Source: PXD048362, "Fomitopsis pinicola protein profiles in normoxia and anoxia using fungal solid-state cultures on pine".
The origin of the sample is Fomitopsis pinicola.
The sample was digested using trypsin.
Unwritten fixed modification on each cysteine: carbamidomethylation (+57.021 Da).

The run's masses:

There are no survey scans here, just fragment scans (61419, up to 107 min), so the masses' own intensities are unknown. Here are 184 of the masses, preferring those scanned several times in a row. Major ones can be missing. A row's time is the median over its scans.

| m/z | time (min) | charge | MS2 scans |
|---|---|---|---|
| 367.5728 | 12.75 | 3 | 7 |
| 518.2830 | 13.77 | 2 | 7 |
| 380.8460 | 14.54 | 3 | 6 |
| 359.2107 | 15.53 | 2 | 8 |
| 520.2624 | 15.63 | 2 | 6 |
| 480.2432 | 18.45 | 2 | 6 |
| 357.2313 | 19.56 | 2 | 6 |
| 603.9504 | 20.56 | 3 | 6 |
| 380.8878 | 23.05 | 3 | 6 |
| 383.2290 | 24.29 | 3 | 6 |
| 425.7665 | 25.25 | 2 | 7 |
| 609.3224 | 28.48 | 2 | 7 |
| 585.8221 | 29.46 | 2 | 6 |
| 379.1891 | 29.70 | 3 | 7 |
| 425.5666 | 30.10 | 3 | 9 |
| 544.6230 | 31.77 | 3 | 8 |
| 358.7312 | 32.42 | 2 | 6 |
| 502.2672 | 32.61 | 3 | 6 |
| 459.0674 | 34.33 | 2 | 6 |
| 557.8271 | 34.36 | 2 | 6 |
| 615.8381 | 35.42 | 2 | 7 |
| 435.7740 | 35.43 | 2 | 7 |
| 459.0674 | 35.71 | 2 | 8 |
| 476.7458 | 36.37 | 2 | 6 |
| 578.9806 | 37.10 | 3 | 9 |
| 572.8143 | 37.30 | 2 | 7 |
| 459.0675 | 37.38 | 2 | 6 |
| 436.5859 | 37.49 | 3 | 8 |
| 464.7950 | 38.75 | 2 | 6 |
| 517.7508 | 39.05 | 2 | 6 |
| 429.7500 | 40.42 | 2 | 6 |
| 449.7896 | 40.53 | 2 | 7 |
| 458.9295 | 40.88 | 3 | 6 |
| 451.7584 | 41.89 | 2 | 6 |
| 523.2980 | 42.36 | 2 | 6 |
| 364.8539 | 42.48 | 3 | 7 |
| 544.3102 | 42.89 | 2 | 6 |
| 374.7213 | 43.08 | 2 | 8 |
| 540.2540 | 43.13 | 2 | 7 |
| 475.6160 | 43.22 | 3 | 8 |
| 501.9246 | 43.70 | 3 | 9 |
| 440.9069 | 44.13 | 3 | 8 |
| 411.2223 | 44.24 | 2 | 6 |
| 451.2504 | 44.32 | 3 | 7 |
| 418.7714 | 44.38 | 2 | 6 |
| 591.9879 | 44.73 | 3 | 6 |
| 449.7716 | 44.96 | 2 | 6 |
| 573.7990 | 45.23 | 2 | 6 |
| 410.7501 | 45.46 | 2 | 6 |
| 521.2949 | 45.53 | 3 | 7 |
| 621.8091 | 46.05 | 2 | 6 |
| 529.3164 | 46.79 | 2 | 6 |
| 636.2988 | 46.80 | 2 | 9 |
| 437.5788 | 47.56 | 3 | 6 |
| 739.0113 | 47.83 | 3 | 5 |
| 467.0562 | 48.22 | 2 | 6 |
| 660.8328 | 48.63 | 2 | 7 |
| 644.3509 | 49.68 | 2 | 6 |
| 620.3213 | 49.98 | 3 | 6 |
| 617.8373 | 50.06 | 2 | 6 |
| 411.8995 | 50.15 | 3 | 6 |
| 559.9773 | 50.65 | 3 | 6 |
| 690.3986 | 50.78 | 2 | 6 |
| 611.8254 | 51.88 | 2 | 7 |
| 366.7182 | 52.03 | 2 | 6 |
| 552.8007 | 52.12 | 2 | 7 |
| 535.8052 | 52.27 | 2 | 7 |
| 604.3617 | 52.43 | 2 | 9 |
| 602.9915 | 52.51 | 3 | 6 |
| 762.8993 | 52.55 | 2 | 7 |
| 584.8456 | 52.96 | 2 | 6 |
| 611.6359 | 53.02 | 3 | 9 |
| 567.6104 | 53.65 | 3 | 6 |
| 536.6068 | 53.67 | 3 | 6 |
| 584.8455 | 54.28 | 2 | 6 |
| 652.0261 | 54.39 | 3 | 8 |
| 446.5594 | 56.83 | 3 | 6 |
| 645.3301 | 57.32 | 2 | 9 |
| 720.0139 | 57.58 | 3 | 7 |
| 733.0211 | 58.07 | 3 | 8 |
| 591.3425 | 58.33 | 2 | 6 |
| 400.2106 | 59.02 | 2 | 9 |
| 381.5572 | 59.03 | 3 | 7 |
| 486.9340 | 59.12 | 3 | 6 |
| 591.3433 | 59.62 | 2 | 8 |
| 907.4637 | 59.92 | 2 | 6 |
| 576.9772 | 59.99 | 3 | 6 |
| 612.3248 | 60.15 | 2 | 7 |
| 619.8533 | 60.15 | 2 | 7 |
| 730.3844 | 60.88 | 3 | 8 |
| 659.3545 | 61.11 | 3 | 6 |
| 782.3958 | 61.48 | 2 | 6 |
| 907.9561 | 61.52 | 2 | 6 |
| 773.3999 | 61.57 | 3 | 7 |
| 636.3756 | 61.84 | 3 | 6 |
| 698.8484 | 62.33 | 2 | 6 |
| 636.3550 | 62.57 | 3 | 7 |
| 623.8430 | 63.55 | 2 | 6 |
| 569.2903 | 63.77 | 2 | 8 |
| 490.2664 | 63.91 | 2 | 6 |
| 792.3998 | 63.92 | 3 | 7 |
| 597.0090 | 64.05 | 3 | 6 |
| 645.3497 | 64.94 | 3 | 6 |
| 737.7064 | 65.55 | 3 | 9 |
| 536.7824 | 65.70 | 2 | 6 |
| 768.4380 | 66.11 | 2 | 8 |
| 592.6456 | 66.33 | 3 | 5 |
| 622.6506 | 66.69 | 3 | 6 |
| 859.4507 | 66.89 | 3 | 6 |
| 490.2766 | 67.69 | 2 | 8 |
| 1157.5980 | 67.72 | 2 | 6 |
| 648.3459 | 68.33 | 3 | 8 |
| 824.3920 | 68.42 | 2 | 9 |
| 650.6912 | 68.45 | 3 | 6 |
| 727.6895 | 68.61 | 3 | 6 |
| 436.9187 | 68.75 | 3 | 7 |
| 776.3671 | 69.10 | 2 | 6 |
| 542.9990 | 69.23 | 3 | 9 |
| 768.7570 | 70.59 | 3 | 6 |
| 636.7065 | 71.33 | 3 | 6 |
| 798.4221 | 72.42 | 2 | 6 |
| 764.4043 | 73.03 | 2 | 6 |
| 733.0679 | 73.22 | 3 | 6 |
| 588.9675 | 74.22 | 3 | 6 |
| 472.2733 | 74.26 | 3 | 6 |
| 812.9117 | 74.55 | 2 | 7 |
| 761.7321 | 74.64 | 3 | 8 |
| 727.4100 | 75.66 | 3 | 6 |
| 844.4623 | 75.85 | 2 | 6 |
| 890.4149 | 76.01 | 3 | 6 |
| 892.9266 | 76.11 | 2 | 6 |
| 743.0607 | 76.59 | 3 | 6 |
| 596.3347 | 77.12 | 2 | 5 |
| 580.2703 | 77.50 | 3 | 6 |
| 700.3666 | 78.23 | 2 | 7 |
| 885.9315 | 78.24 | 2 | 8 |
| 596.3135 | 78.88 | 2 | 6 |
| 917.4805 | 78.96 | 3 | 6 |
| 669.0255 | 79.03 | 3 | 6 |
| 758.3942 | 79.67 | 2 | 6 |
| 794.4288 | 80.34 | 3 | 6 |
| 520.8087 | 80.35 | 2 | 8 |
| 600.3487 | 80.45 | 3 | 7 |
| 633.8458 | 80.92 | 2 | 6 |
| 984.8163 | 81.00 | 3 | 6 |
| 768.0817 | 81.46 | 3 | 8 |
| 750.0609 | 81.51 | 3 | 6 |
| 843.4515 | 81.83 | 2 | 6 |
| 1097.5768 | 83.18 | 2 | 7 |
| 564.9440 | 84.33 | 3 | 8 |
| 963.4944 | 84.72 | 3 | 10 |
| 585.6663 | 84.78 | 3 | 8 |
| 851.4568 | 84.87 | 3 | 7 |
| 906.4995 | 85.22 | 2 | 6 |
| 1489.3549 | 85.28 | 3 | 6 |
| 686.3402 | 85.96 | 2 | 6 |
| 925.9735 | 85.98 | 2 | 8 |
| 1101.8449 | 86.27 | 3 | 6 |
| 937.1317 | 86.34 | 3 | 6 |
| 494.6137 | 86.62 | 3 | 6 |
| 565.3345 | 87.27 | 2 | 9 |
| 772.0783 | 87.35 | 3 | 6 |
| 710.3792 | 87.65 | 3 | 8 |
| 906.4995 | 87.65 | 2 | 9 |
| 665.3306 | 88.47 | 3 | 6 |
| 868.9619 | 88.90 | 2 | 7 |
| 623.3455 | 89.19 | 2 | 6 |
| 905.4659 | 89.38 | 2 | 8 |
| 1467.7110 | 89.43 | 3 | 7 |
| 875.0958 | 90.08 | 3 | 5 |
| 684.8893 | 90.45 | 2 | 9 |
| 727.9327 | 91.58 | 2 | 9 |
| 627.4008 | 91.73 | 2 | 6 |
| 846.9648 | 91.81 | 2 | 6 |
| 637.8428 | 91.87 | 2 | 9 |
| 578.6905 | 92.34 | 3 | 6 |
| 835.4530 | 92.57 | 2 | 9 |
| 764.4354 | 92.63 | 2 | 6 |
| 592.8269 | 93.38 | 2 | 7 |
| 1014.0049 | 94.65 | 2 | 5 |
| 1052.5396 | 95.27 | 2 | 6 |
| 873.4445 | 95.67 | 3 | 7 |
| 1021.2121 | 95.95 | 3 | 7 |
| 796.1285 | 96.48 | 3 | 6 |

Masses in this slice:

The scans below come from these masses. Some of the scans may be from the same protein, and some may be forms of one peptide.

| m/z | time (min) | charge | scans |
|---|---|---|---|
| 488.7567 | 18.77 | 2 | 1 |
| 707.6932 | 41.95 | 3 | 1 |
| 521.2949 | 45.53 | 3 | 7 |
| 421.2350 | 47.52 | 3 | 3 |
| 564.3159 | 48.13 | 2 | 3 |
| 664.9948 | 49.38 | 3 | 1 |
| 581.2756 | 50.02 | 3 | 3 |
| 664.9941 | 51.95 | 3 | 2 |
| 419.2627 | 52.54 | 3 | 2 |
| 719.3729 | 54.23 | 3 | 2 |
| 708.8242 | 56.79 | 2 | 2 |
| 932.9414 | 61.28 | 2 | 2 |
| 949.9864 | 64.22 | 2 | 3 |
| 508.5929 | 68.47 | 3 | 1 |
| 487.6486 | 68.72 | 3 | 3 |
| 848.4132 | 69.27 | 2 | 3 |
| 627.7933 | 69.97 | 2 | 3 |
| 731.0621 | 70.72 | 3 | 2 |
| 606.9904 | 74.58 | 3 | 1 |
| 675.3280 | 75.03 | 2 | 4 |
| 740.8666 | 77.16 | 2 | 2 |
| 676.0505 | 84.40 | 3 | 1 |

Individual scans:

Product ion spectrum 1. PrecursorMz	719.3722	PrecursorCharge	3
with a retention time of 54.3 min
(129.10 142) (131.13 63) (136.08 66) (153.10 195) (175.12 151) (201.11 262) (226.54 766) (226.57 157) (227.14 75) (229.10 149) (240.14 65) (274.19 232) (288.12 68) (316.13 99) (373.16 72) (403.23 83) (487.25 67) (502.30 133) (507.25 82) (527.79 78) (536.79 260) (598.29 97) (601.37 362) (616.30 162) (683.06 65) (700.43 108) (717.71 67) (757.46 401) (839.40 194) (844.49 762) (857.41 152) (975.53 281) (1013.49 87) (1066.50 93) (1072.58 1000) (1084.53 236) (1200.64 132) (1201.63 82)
Assignment: EKATADPGSVGAPMSGVVVEVR - 0.99
Source protein: Pyruvate carboxylase (FOMPIDRAFT_1023509, S8FHS0, Fomitopsis schrenkii)
Peak annotations:
- y1, 175.12
- internal-PM-CO, 201.11
- internal-PM, 229.10
- b2-H2O, 240.14
- y2, 274.19
- internal-TAD, 288.12
- internal-PMS, 316.13
- internal-PMSG, 373.16
- y3, 403.23
- y4, 502.30
- b11^2+, 507.25
- y10-H2O^2+, 527.79
- y10^2+, 536.79
- b6-H2O, 598.29
- y5, 601.37
- b6, 616.30
- y6, 700.43
- y7, 757.46
- b9-H2O, 839.40
- y8, 844.49
- b9, 857.41
- y9, 975.53
- b11, 1013.49
- y10, 1072.58
- b12, 1084.53
- y12, 1200.64

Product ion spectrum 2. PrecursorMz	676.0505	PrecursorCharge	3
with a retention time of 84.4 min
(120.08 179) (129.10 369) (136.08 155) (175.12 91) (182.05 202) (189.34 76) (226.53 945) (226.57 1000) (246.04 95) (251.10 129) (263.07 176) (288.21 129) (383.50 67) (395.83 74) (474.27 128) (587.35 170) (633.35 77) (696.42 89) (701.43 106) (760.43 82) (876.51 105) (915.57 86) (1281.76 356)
Assignment: DM(ox)AGLLKPQAATLLIGEIR - 0.90
Source protein: Pyruvate carboxylase (FOMPIDRAFT_1023509, S8FHS0, Fomitopsis schrenkii)
Peak annotations:
- y1, 175.12
- b2, 263.07
- y2, 288.21
- y4, 474.27
- y5, 587.35
- y13-H2O^2+, 696.42
- y12, 1281.76

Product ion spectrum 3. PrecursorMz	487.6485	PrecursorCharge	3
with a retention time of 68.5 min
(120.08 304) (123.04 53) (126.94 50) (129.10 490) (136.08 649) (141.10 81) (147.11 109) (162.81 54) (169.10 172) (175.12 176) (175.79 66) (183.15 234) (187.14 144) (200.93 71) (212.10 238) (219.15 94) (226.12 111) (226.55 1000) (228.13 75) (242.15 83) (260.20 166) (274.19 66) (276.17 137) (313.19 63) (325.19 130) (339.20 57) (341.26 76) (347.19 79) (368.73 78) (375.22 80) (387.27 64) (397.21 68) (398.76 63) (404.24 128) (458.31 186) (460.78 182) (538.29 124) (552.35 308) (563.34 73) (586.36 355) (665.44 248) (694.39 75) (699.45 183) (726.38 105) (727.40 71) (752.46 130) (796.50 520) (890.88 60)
Assignment: KLVPNIPLQALVR - 0.99
Source protein: Pyruvate carboxylase (FOMPIDRAFT_1023509, S8FHS0, Fomitopsis schrenkii)
Peak annotations:
- y1, 175.12
- y2, 274.19
- internal-LQA, 313.19
- internal-PNI, 325.19
- internal-PLQ, 339.20
- b3, 341.26
- y3, 387.27
- y7^2+, 398.76
- y4, 458.31
- b5, 552.35
- y5, 586.36
- b6, 665.44
- y6, 699.45
- y7, 796.50

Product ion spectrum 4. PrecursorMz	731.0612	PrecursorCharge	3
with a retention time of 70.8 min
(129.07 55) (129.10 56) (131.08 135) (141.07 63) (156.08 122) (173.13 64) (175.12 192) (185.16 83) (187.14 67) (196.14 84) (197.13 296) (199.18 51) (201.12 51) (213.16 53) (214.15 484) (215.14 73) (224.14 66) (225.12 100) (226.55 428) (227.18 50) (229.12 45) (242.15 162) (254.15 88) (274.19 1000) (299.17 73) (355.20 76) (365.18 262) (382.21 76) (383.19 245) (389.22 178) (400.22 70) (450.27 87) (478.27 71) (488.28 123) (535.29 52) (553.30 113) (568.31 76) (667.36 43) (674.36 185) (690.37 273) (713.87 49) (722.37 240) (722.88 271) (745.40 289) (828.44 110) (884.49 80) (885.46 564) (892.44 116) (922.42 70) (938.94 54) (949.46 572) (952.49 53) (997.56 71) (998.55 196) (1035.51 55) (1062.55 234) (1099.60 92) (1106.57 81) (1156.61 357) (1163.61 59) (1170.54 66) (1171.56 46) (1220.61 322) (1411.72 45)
Assignment: ILIREGDSINQGDLVVEIAH - 0.90
Source protein: Pyruvate carboxylase (FOMPIDRAFT_1023509, S8FHS0, Fomitopsis schrenkii)
Peak annotations:
- y1, 156.08
- a2, 199.18
- b2, 227.18
- y5, 568.31
- b8, 884.49
- y9, 952.49
- b9, 997.56
- y10-H2O, 1062.55
- b13, 1411.72
Likely also present: QLGTLGM(ox)AWVDVR/2 at m/z 731.38, with y1 175.12, b2 242.15, y2 274.19, b3 299.17, y3 389.22, b4 400.22, y4 488.28, y5 674.36, y6 745.40, y7 892.44, y8 949.46, y11 1220.61

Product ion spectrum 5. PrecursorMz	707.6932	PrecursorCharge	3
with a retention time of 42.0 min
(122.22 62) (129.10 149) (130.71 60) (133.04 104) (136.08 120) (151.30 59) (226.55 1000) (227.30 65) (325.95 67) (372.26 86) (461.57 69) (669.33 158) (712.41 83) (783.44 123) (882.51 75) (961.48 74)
Assignment: KAGGVVEAAVCYSGDVADPKK - 0.90
Source protein: Pyruvate carboxylase (FOMPIDRAFT_1023509, S8FHS0, Fomitopsis schrenkii)
Peak annotations:
- y1-H2O, 129.10
- Imm-C(cam), 133.04
- Imm-Y, 136.08
- y3, 372.26
- b8, 712.41
- b9, 783.44
- b10, 882.51
- y19^2+, 961.48

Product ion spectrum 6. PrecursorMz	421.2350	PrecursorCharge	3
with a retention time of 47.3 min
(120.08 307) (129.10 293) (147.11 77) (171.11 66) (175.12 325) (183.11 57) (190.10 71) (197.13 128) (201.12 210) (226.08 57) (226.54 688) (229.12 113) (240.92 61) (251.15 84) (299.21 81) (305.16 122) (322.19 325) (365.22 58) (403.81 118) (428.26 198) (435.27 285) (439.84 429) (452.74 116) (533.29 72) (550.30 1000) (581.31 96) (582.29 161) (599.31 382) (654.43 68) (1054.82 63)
Assignment: KAVENGLDIFR - 0.99
Source protein: Pyruvate carboxylase (FOMPIDRAFT_1023509, S8FHS0, Fomitopsis schrenkii)
Peak annotations:
- Imm-F, 120.08
- internal-AV, 171.11
- y1, 175.12
- b2-NH3, 183.11
- internal-VE-CO, 201.12
- internal-VE, 229.12
- b3, 299.21
- y2-NH3, 305.16
- y2, 322.19
- b4, 428.26
- y3, 435.27
- y4, 550.30
- b6-H2O, 581.31
- b6-NH3, 582.29
- b6, 599.31

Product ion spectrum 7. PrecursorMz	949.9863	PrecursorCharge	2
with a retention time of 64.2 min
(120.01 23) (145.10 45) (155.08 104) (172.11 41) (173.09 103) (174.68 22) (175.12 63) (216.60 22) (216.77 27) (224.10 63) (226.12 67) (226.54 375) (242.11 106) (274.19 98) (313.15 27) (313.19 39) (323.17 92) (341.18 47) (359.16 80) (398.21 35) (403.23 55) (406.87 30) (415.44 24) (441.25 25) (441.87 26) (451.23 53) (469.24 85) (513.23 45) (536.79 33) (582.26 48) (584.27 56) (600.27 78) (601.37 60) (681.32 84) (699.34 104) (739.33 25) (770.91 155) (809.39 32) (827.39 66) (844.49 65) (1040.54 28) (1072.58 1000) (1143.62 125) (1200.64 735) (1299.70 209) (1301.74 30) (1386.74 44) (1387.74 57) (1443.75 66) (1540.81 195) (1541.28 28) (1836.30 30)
Relative to scan 1, the neutral mass is about 257.14 Da lighter. The peaks in common include scan 1's y1, y2, y3, y5, y8, y10, y10^2+ and y12. Shifted by that mass: that scan's b6 to 359.16 (b4 here), b9 to 600.27 (b7 here), b12 to 827.39 (b10 here).
Assignment: ATADPGSVGAPMSGVVVEVR - 0.99
Source protein: Pyruvate carboxylase (FOMPIDRAFT_1023509, S8FHS0, Fomitopsis schrenkii)
Peak annotations:
- a2, 145.10
- b2-H2O, 155.08
- b2, 173.09
- y1, 175.12
- internal-PGS-H2O, 224.10
- b3-H2O, 226.12
- internal-PGS, 242.11
- y2, 274.19
- b4, 359.16
- y3, 403.23
- internal-PGSVGA, 469.24
- b6, 513.23
- y10^2+, 536.79
- b7-H2O, 582.26
- b7, 600.27
- y5, 601.37
- b8-H2O, 681.32
- b8, 699.34
- y16^2+, 770.91
- b10-H2O, 809.39
- b10, 827.39
- y8, 844.49
- y10, 1072.58
- y11, 1143.62
- y12, 1200.64
- y13, 1299.70
- y14, 1386.74
- y14 isotope, 1387.74
- y15, 1443.75
- y16, 1540.81

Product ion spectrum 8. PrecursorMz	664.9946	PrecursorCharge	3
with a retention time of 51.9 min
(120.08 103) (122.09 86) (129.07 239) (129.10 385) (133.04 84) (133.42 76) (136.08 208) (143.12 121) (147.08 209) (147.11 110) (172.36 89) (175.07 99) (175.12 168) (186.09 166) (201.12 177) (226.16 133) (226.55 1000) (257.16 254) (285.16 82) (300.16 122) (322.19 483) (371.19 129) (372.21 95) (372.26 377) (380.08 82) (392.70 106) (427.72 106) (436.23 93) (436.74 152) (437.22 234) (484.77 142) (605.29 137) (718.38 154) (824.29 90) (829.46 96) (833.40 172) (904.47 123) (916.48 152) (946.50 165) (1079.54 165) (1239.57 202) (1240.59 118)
Assignment: AGGVVEAAVCYSGDVADPKK - 0.90
Source protein: Pyruvate carboxylase (FOMPIDRAFT_1023509, S8FHS0, Fomitopsis schrenkii)
Peak annotations:
- b2, 129.07
- y1-H2O, 129.10
- Imm-C(cam), 133.04
- Imm-Y, 136.08
- y1, 147.11
- b3, 186.09
- a4, 257.16
- b4, 285.16
- internal-VEA, 300.16
- internal-VEAA, 371.19
- y3, 372.26
- y9, 916.48
- y10, 1079.54
- y11, 1239.57

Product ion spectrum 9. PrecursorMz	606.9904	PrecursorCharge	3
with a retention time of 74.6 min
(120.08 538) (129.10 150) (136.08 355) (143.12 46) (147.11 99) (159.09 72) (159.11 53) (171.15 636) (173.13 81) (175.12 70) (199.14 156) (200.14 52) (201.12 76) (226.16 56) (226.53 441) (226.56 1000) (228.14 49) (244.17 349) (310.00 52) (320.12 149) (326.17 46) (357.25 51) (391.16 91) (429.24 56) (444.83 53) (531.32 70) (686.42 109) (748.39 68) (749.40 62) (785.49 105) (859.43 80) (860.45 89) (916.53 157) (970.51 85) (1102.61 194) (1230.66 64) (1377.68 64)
Assignment: VVGDFAQWMVSNKLPK - 0.99
Source protein: Pyruvate carboxylase (FOMPIDRAFT_1023509, S8FHS0, Fomitopsis schrenkii)
Peak annotations:
- Imm-F, 120.08
- y1-H2O, 129.10
- y1, 147.11
- Imm-W, 159.09
- a2, 171.15
- b2, 199.14
- y2-H2O, 226.16
- y2, 244.17
- internal-GDF, 320.12
- y3, 357.25
- internal-GDFA, 391.16
- internal-VSNK, 429.24
- y6, 686.42
- y7, 785.49
- y15^2+, 860.45
- y8, 916.53
- y9, 1102.61
- y10, 1230.66

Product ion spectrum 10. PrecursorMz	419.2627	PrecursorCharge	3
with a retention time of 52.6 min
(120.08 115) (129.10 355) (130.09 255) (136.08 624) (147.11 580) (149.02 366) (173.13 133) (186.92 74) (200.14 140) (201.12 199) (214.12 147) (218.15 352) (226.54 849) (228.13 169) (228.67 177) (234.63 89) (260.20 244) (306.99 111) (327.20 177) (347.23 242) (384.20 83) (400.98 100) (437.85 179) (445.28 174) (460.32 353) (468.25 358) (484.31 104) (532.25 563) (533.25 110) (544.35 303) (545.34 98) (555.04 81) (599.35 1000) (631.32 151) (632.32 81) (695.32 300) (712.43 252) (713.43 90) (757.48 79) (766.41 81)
Assignment: LRTIDIVNIAK - 0.99
Source protein: Pyruvate carboxylase (FOMPIDRAFT_1023509, S8FHS0, Fomitopsis schrenkii)
Peak annotations:
- y1-H2O, 129.10
- y1-NH3, 130.09
- y1, 147.11
- y2-H2O, 200.14
- y2-NH3, 201.12
- y2, 218.15
- internal-IVN, 327.20
- y4, 445.28
- y5, 544.35
- b5, 599.35
- b6, 712.43

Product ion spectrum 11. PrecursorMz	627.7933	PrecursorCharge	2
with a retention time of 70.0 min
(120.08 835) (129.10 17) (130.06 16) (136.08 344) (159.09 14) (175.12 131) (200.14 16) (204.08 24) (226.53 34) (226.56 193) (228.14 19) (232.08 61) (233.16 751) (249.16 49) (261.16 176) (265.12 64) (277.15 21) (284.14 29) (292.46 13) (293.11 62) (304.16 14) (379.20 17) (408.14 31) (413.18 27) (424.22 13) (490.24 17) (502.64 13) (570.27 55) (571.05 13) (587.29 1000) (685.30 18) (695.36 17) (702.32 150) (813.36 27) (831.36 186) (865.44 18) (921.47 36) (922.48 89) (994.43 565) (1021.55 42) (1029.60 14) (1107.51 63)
Assignment: FLYEDPWER - 0.99
Source protein: Pyruvate carboxylase (FOMPIDRAFT_1023509, S8FHS0, Fomitopsis schrenkii)
Peak annotations:
- Imm-F, 120.08
- Imm-Y, 136.08
- Imm-W, 159.09
- y1, 175.12
- a2, 233.16
- internal-LY-CO, 249.16
- b2, 261.16
- internal-YE-CO, 265.12
- internal-LY, 277.15
- internal-PW, 284.14
- internal-YE, 293.11
- y2, 304.16
- internal-YED, 408.14
- internal-PWE, 413.18
- b3, 424.22
- y3, 490.24
- y4-NH3, 570.27
- y4, 587.29
- y5-NH3, 685.30
- y5, 702.32
- y6-H2O, 813.36
- y6, 831.36
- y7, 994.43
- y8, 1107.51

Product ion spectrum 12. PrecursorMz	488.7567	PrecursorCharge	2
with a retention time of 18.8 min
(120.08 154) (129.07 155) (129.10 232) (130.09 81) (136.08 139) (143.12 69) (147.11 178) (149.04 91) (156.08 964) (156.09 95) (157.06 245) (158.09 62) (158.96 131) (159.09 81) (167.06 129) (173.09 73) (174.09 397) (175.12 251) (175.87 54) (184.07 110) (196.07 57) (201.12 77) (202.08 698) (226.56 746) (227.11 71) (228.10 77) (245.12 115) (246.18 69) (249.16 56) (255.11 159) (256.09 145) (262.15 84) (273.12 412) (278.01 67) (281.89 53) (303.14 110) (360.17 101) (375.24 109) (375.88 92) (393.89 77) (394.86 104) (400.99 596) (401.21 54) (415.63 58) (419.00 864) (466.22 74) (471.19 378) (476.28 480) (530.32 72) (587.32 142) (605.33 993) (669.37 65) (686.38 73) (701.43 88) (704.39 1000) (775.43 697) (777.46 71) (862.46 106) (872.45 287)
Assignment: NSAVETISR - 0.99
Source protein: Pyruvate carboxylase (FOMPIDRAFT_1023509, S8FHS0, Fomitopsis schrenkii)
Peak annotations:
- y1-NH3, 158.09
- a2, 174.09
- y1, 175.12
- b2-H2O, 184.07
- internal-IS, 201.12
- b2, 202.08
- a3, 245.12
- b3-H2O, 255.11
- b3-NH3, 256.09
- y2, 262.15
- b3, 273.12
- y3, 375.24
- y4, 476.28
- y5-H2O, 587.32
- y5, 605.33
- y6-H2O, 686.38
- y6, 704.39
- y7, 775.43
- y8, 862.46

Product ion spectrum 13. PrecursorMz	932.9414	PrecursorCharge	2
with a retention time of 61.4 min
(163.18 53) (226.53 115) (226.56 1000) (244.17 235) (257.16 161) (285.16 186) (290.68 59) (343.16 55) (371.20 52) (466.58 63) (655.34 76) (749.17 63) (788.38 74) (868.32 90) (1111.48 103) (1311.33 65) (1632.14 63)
Compared with scan 8, the neutral mass is about 128.09 Da lighter. Recurring here: that scan's b4. Moved by the same mass: scan 8's y3 to 244.17 (y2 here), y9 to 788.38 (y8 here), y11 to 1111.48 (y10 here).
Assignment: AGGVVEAAVCYSGDVADPK - 0.90
Source protein: Pyruvate carboxylase (FOMPIDRAFT_1023509, S8FHS0, Fomitopsis schrenkii)
Peak annotations:
- y2, 244.17
- a4, 257.16
- b4, 285.16
- internal-GDVA, 343.16
- internal-VEAA, 371.20
- b8, 655.34
- y8, 788.38
- y10, 1111.48

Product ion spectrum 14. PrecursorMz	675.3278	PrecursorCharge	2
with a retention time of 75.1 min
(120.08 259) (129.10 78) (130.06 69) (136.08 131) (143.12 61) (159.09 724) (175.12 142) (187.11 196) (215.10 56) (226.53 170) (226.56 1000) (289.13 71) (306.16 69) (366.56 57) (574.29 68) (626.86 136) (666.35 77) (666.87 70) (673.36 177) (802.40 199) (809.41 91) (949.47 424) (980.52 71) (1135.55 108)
Assignment: DVWFEVNGEVR - 0.99
Source protein: Pyruvate carboxylase (FOMPIDRAFT_1023509, S8FHS0, Fomitopsis schrenkii)
Peak annotations:
- Imm-F, 120.08
- Imm-W, 159.09
- y1, 175.12
- a2, 187.11
- b2, 215.10
- y5, 574.29
- y6, 673.36
- y7, 802.40
- y8, 949.47
- y9, 1135.55

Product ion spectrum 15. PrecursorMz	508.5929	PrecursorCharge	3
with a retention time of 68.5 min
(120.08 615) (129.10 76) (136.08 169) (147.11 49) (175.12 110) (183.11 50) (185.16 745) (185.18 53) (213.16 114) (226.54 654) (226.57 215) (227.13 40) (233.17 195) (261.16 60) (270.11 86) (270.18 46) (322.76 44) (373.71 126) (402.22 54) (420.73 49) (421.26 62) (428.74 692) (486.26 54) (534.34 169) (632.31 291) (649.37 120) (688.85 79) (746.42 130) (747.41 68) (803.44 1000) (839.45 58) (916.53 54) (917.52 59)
Assignment: FLYEDPWERLR - 0.99
Source protein: Pyruvate carboxylase (FOMPIDRAFT_1023509, S8FHS0, Fomitopsis schrenkii)
Peak annotations:
- Imm-F, 120.08
- Imm-Y, 136.08
- y1, 175.12
- a2, 233.17
- b2, 261.16
- y6^2+, 428.74
- y9^2+, 632.31
- y10^2+, 688.85
- y6-NH3, 839.45

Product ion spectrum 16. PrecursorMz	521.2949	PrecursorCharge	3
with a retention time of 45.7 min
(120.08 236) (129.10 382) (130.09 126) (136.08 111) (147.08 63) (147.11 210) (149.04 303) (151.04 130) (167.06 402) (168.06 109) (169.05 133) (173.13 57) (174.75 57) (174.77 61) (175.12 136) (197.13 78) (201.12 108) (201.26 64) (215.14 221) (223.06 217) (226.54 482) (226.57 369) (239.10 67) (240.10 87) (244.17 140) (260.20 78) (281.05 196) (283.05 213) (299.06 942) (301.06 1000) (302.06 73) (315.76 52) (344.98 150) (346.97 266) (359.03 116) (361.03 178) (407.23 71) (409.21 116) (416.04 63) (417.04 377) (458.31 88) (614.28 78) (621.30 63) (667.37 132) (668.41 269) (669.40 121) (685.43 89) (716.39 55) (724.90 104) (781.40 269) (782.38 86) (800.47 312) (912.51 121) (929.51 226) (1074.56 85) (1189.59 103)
Assignment: IDGRPGANLPPVDLK - 0.90
Source protein: Pyruvate carboxylase (FOMPIDRAFT_1023509, S8FHS0, Fomitopsis schrenkii)
Peak annotations:
- y1-H2O, 129.10
- y1-NH3, 130.09
- y1, 147.11
- a2, 201.12
- y2, 260.20
- y14-NH3^2+, 716.39
- y14^2+, 724.90
- b8, 781.40
Likely also present: IEDNLAIVR/2 at m/z 521.80, with y1 175.12, y4 458.31, y6 685.43, y7 800.47, y8 929.51

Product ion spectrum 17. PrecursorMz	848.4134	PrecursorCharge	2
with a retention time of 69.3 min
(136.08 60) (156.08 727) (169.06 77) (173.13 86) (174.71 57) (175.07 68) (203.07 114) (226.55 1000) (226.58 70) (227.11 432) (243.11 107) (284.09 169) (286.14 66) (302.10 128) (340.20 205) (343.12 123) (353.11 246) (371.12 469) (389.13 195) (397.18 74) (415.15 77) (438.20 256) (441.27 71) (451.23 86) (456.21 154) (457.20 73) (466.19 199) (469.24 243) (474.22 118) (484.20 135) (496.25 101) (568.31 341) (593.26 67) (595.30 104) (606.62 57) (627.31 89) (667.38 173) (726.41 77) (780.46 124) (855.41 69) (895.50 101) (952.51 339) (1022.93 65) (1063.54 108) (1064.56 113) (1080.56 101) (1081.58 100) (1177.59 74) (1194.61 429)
Compared with scan 4, the neutral mass is about 495.35 Da lighter. The peaks in common include that scan's y1, y5 and y9. Moved by the same mass: scan 4's b8 to 389.13 (b4 here).
Assignment: EGDSINQGDLVVEIAH - 0.99
Source protein: Pyruvate carboxylase (FOMPIDRAFT_1023509, S8FHS0, Fomitopsis schrenkii)
Peak annotations:
- y1, 156.08
- b2-H2O, 169.06
- internal-DS-CO, 175.07
- internal-DS, 203.07
- y2, 227.11
- internal-NQ, 243.11
- b3-H2O, 284.09
- internal-GDL, 286.14
- b3, 302.10
- y3, 340.20
- b4-H2O, 371.12
- b4, 389.13
- internal-LVVE, 441.27
- y4-H2O, 451.23
- y4, 469.24
- b5-H2O, 484.20
- y5, 568.31
- y6, 667.38
- y7, 780.46
- y8, 895.50
- y9, 952.51
- y10-NH3, 1063.54
- y10, 1080.56
- y11-NH3, 1177.59
- y11, 1194.61

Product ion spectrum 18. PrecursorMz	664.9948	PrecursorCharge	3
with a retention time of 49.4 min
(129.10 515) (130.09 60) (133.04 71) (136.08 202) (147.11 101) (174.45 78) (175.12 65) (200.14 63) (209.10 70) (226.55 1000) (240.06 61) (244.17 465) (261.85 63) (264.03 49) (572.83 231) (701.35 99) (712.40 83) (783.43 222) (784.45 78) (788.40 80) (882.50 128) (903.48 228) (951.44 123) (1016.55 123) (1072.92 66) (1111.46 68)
Relative to scan 13, this peptide measures about 128.09 Da heavier. Shared peaks include scan 13's y2 and y10. Shifted by that mass: that scan's b8 to 783.43 (b9 here).
Assignment: KAGGVVEAAVCYSGDVADPK - 0.90
Source protein: Pyruvate carboxylase (FOMPIDRAFT_1023509, S8FHS0, Fomitopsis schrenkii)
Peak annotations:
- y1-H2O, 129.10
- y1-NH3, 130.09
- Imm-C(cam), 133.04
- Imm-Y, 136.08
- y1, 147.11
- b2, 200.14
- y2, 244.17
- y7, 701.35
- b8, 712.40
- b9, 783.43
- b10, 882.50
- y9, 951.44
- y10, 1111.46

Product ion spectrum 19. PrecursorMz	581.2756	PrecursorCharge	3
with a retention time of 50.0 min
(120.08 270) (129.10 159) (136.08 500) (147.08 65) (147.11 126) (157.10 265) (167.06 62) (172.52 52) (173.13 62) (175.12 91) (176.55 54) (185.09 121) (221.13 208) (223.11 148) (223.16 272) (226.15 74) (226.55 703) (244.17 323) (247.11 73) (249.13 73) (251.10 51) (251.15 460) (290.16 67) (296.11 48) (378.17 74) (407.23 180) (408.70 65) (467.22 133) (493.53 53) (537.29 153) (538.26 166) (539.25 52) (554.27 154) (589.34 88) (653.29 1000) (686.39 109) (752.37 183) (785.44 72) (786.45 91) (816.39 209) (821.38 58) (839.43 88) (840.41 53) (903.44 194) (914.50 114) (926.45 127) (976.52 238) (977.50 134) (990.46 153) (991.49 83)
Assignment: HITDADVSSYVM(ox)YPK - 0.99
Source protein: Pyruvate carboxylase (FOMPIDRAFT_1023509, S8FHS0, Fomitopsis schrenkii)
Peak annotations:
- y1-H2O, 129.10
- Imm-Y, 136.08
- y1, 147.11
- internal-SY-CO, 223.11
- a2, 223.16
- y2-H2O, 226.15
- y2, 244.17
- internal-VM(ox), 247.11
- internal-SY, 251.10
- b2, 251.15
- y3, 407.23
- y6^2+, 408.70
- b4, 467.22
- b5, 538.26
- y4, 554.27
- y5-CH4SO, 589.34
- b6, 653.29
- y6, 816.39
- b8-H2O, 821.38
- y7-CH4SO, 839.43
- y7, 903.44
- y8, 990.46

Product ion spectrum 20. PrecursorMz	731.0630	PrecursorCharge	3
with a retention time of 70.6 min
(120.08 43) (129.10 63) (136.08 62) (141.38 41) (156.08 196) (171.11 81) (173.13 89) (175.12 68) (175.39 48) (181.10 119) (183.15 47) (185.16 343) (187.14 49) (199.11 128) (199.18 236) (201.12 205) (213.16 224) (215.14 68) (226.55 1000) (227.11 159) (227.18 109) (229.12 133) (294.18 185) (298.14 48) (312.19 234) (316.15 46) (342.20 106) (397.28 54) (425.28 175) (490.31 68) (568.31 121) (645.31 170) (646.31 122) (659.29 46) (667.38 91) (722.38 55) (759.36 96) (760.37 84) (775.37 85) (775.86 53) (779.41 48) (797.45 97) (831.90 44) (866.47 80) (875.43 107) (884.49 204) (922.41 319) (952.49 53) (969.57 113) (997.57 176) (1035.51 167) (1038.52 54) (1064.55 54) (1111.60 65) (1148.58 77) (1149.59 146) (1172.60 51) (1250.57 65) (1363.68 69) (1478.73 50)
The same precursor as scan 4 and at about the same time. Shared peaks include scan 4's b2, b8, b9, y1 and y5.
Assignment: ILIREGDSINQGDLVVEIAH - 0.99
Source protein: Pyruvate carboxylase (FOMPIDRAFT_1023509, S8FHS0, Fomitopsis schrenkii)
Peak annotations:
- y1, 156.08
- a2, 199.18
- y2, 227.11
- b2, 227.18
- internal-DSI-H2O, 298.14
- internal-DSI, 316.15
- internal-VEI, 342.20
- y5, 568.31
- y6, 667.38
- b7, 797.45
- b8-H2O, 866.47
- b8, 884.49
- a9, 969.57
- b9, 997.57
- b10, 1111.60

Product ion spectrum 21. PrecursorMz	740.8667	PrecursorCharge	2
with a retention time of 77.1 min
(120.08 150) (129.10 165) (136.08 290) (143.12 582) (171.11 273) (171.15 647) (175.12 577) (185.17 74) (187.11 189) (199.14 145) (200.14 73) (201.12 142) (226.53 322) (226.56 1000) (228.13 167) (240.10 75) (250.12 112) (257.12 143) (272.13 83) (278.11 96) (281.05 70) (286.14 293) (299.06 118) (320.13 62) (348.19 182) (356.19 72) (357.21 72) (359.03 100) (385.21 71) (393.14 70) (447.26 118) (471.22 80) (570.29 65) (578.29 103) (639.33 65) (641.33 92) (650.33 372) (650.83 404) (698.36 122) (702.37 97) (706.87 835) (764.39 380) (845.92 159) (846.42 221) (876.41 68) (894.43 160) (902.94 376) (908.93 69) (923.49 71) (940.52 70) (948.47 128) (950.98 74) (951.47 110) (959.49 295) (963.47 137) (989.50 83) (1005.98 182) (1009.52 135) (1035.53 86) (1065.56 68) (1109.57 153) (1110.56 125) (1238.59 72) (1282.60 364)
Against scan 9, the neutral mass is about 338.23 Da lighter. The peaks in common include that scan's b2. Shifted by that mass: that scan's y6 to 348.19 (y3 here), y7 to 447.26 (y4 here), y8 to 578.29 (y5 here), y9 to 764.39 (y6 here).
Assignment: VVGDFAQWMVSNK - 0.99
Source protein: Pyruvate carboxylase (FOMPIDRAFT_1023509, S8FHS0, Fomitopsis schrenkii)
Peak annotations:
- Imm-F, 120.08
- y1-H2O, 129.10
- a2, 171.15
- b2, 199.14
- y3, 348.19
- y4, 447.26
- y5, 578.29
- y6, 764.39
- y8, 963.47
- y9, 1110.56
- y11, 1282.60

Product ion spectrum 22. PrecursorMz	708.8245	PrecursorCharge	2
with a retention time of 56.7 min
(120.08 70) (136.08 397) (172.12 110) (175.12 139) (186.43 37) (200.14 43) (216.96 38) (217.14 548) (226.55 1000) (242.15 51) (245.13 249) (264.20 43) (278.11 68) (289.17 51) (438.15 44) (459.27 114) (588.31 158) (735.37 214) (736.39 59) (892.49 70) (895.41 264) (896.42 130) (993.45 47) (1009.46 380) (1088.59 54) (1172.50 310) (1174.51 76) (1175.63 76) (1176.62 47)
Assignment: MLYNCFEANVR - 0.99
Source protein: Pyruvate carboxylase (FOMPIDRAFT_1023509, S8FHS0, Fomitopsis schrenkii)
Peak annotations:
- Imm-F, 120.08
- Imm-Y, 136.08
- y1, 175.12
- a2, 217.14
- b2, 245.13
- internal-YN, 278.11
- y4, 459.27
- y5, 588.31
- y6, 735.37
- y7, 895.41
- y8, 1009.46
- y9, 1172.50

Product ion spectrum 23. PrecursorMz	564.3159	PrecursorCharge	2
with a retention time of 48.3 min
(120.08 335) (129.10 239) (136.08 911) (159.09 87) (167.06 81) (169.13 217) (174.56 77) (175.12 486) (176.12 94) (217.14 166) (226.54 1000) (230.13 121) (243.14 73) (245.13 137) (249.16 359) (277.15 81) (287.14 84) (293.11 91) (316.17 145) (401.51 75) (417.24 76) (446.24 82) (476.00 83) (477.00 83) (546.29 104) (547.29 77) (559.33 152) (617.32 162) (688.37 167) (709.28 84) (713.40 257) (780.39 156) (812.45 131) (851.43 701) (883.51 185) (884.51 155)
Assignment: LMAVGPVVEGR - 0.99
Source protein: Pyruvate carboxylase (FOMPIDRAFT_1023509, S8FHS0, Fomitopsis schrenkii)
Peak annotations:
- y1, 175.12
- a2, 217.14
- b2, 245.13
- b3, 316.17
- y5, 559.33
- y7, 713.40
Likely also present: QFAYAELER/2 at m/z 563.78, with y3 417.24, y4 546.29, y5 617.32, y6 780.39, y7 851.43

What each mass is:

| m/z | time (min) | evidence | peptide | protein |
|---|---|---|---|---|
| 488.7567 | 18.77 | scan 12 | NSAVETISR | Pyruvate carboxylase (S8FHS0) |
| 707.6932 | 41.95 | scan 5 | KAGGVVEAAVCYSGDVADPKK | Pyruvate carboxylase (S8FHS0) |
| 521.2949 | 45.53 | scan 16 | IDGRPGANLPPVDLK | Pyruvate carboxylase (S8FHS0) |
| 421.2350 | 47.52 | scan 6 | KAVENGLDIFR | Pyruvate carboxylase (S8FHS0) |
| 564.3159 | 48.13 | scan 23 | LMAVGPVVEGR | Pyruvate carboxylase (S8FHS0) |
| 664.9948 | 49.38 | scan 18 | KAGGVVEAAVCYSGDVADPK | Pyruvate carboxylase (S8FHS0) |
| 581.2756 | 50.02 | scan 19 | HITDADVSSYVM(ox)YPK | Pyruvate carboxylase (S8FHS0) |
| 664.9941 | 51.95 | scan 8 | AGGVVEAAVCYSGDVADPKK | Pyruvate carboxylase (S8FHS0) |
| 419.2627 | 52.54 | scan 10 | LRTIDIVNIAK | Pyruvate carboxylase (S8FHS0) |
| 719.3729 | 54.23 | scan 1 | EKATADPGSVGAPMSGVVVEVR | Pyruvate carboxylase (S8FHS0) |
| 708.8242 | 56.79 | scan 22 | MLYNCFEANVR | Pyruvate carboxylase (S8FHS0) |
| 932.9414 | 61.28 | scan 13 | AGGVVEAAVCYSGDVADPK | Pyruvate carboxylase (S8FHS0) |
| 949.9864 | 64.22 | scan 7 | ATADPGSVGAPMSGVVVEVR | Pyruvate carboxylase (S8FHS0) |
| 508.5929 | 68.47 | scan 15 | FLYEDPWERLR | Pyruvate carboxylase (S8FHS0) |
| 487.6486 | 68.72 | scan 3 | KLVPNIPLQALVR | Pyruvate carboxylase (S8FHS0) |
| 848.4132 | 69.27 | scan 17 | EGDSINQGDLVVEIAH | Pyruvate carboxylase (S8FHS0) |
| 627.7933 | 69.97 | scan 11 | FLYEDPWER | Pyruvate carboxylase (S8FHS0) |
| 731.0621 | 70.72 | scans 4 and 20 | ILIREGDSINQGDLVVEIAH | Pyruvate carboxylase (S8FHS0) |
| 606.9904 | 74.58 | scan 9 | VVGDFAQWMVSNKLPK | Pyruvate carboxylase (S8FHS0) |
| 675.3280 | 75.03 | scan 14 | DVWFEVNGEVR | Pyruvate carboxylase (S8FHS0) |
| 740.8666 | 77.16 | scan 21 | VVGDFAQWMVSNK | Pyruvate carboxylase (S8FHS0) |
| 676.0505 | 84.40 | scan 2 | DM(ox)AGLLKPQAATLLIGEIR | Pyruvate carboxylase (S8FHS0) |

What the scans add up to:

- Scans 1, 2, 3, 4, 5, 6, 7, 8, 9, 10, 11, 12, 13, 14, 15, 16, 17, 18, 19, 20, 21, 22 and 23: 22 peptides of Pyruvate carboxylase (FOMPIDRAFT_1023509, S8FHS0, Fomitopsis schrenkii). These scans cover residues 605-615, 641-651, 655-667, 688-698, 718-738, 765-783, 866-876, 934-949, 995-1009, 1022-1036, 1083-1093, 1097-1107, 1115-1145 and 1181-1200 of its 1200 residues.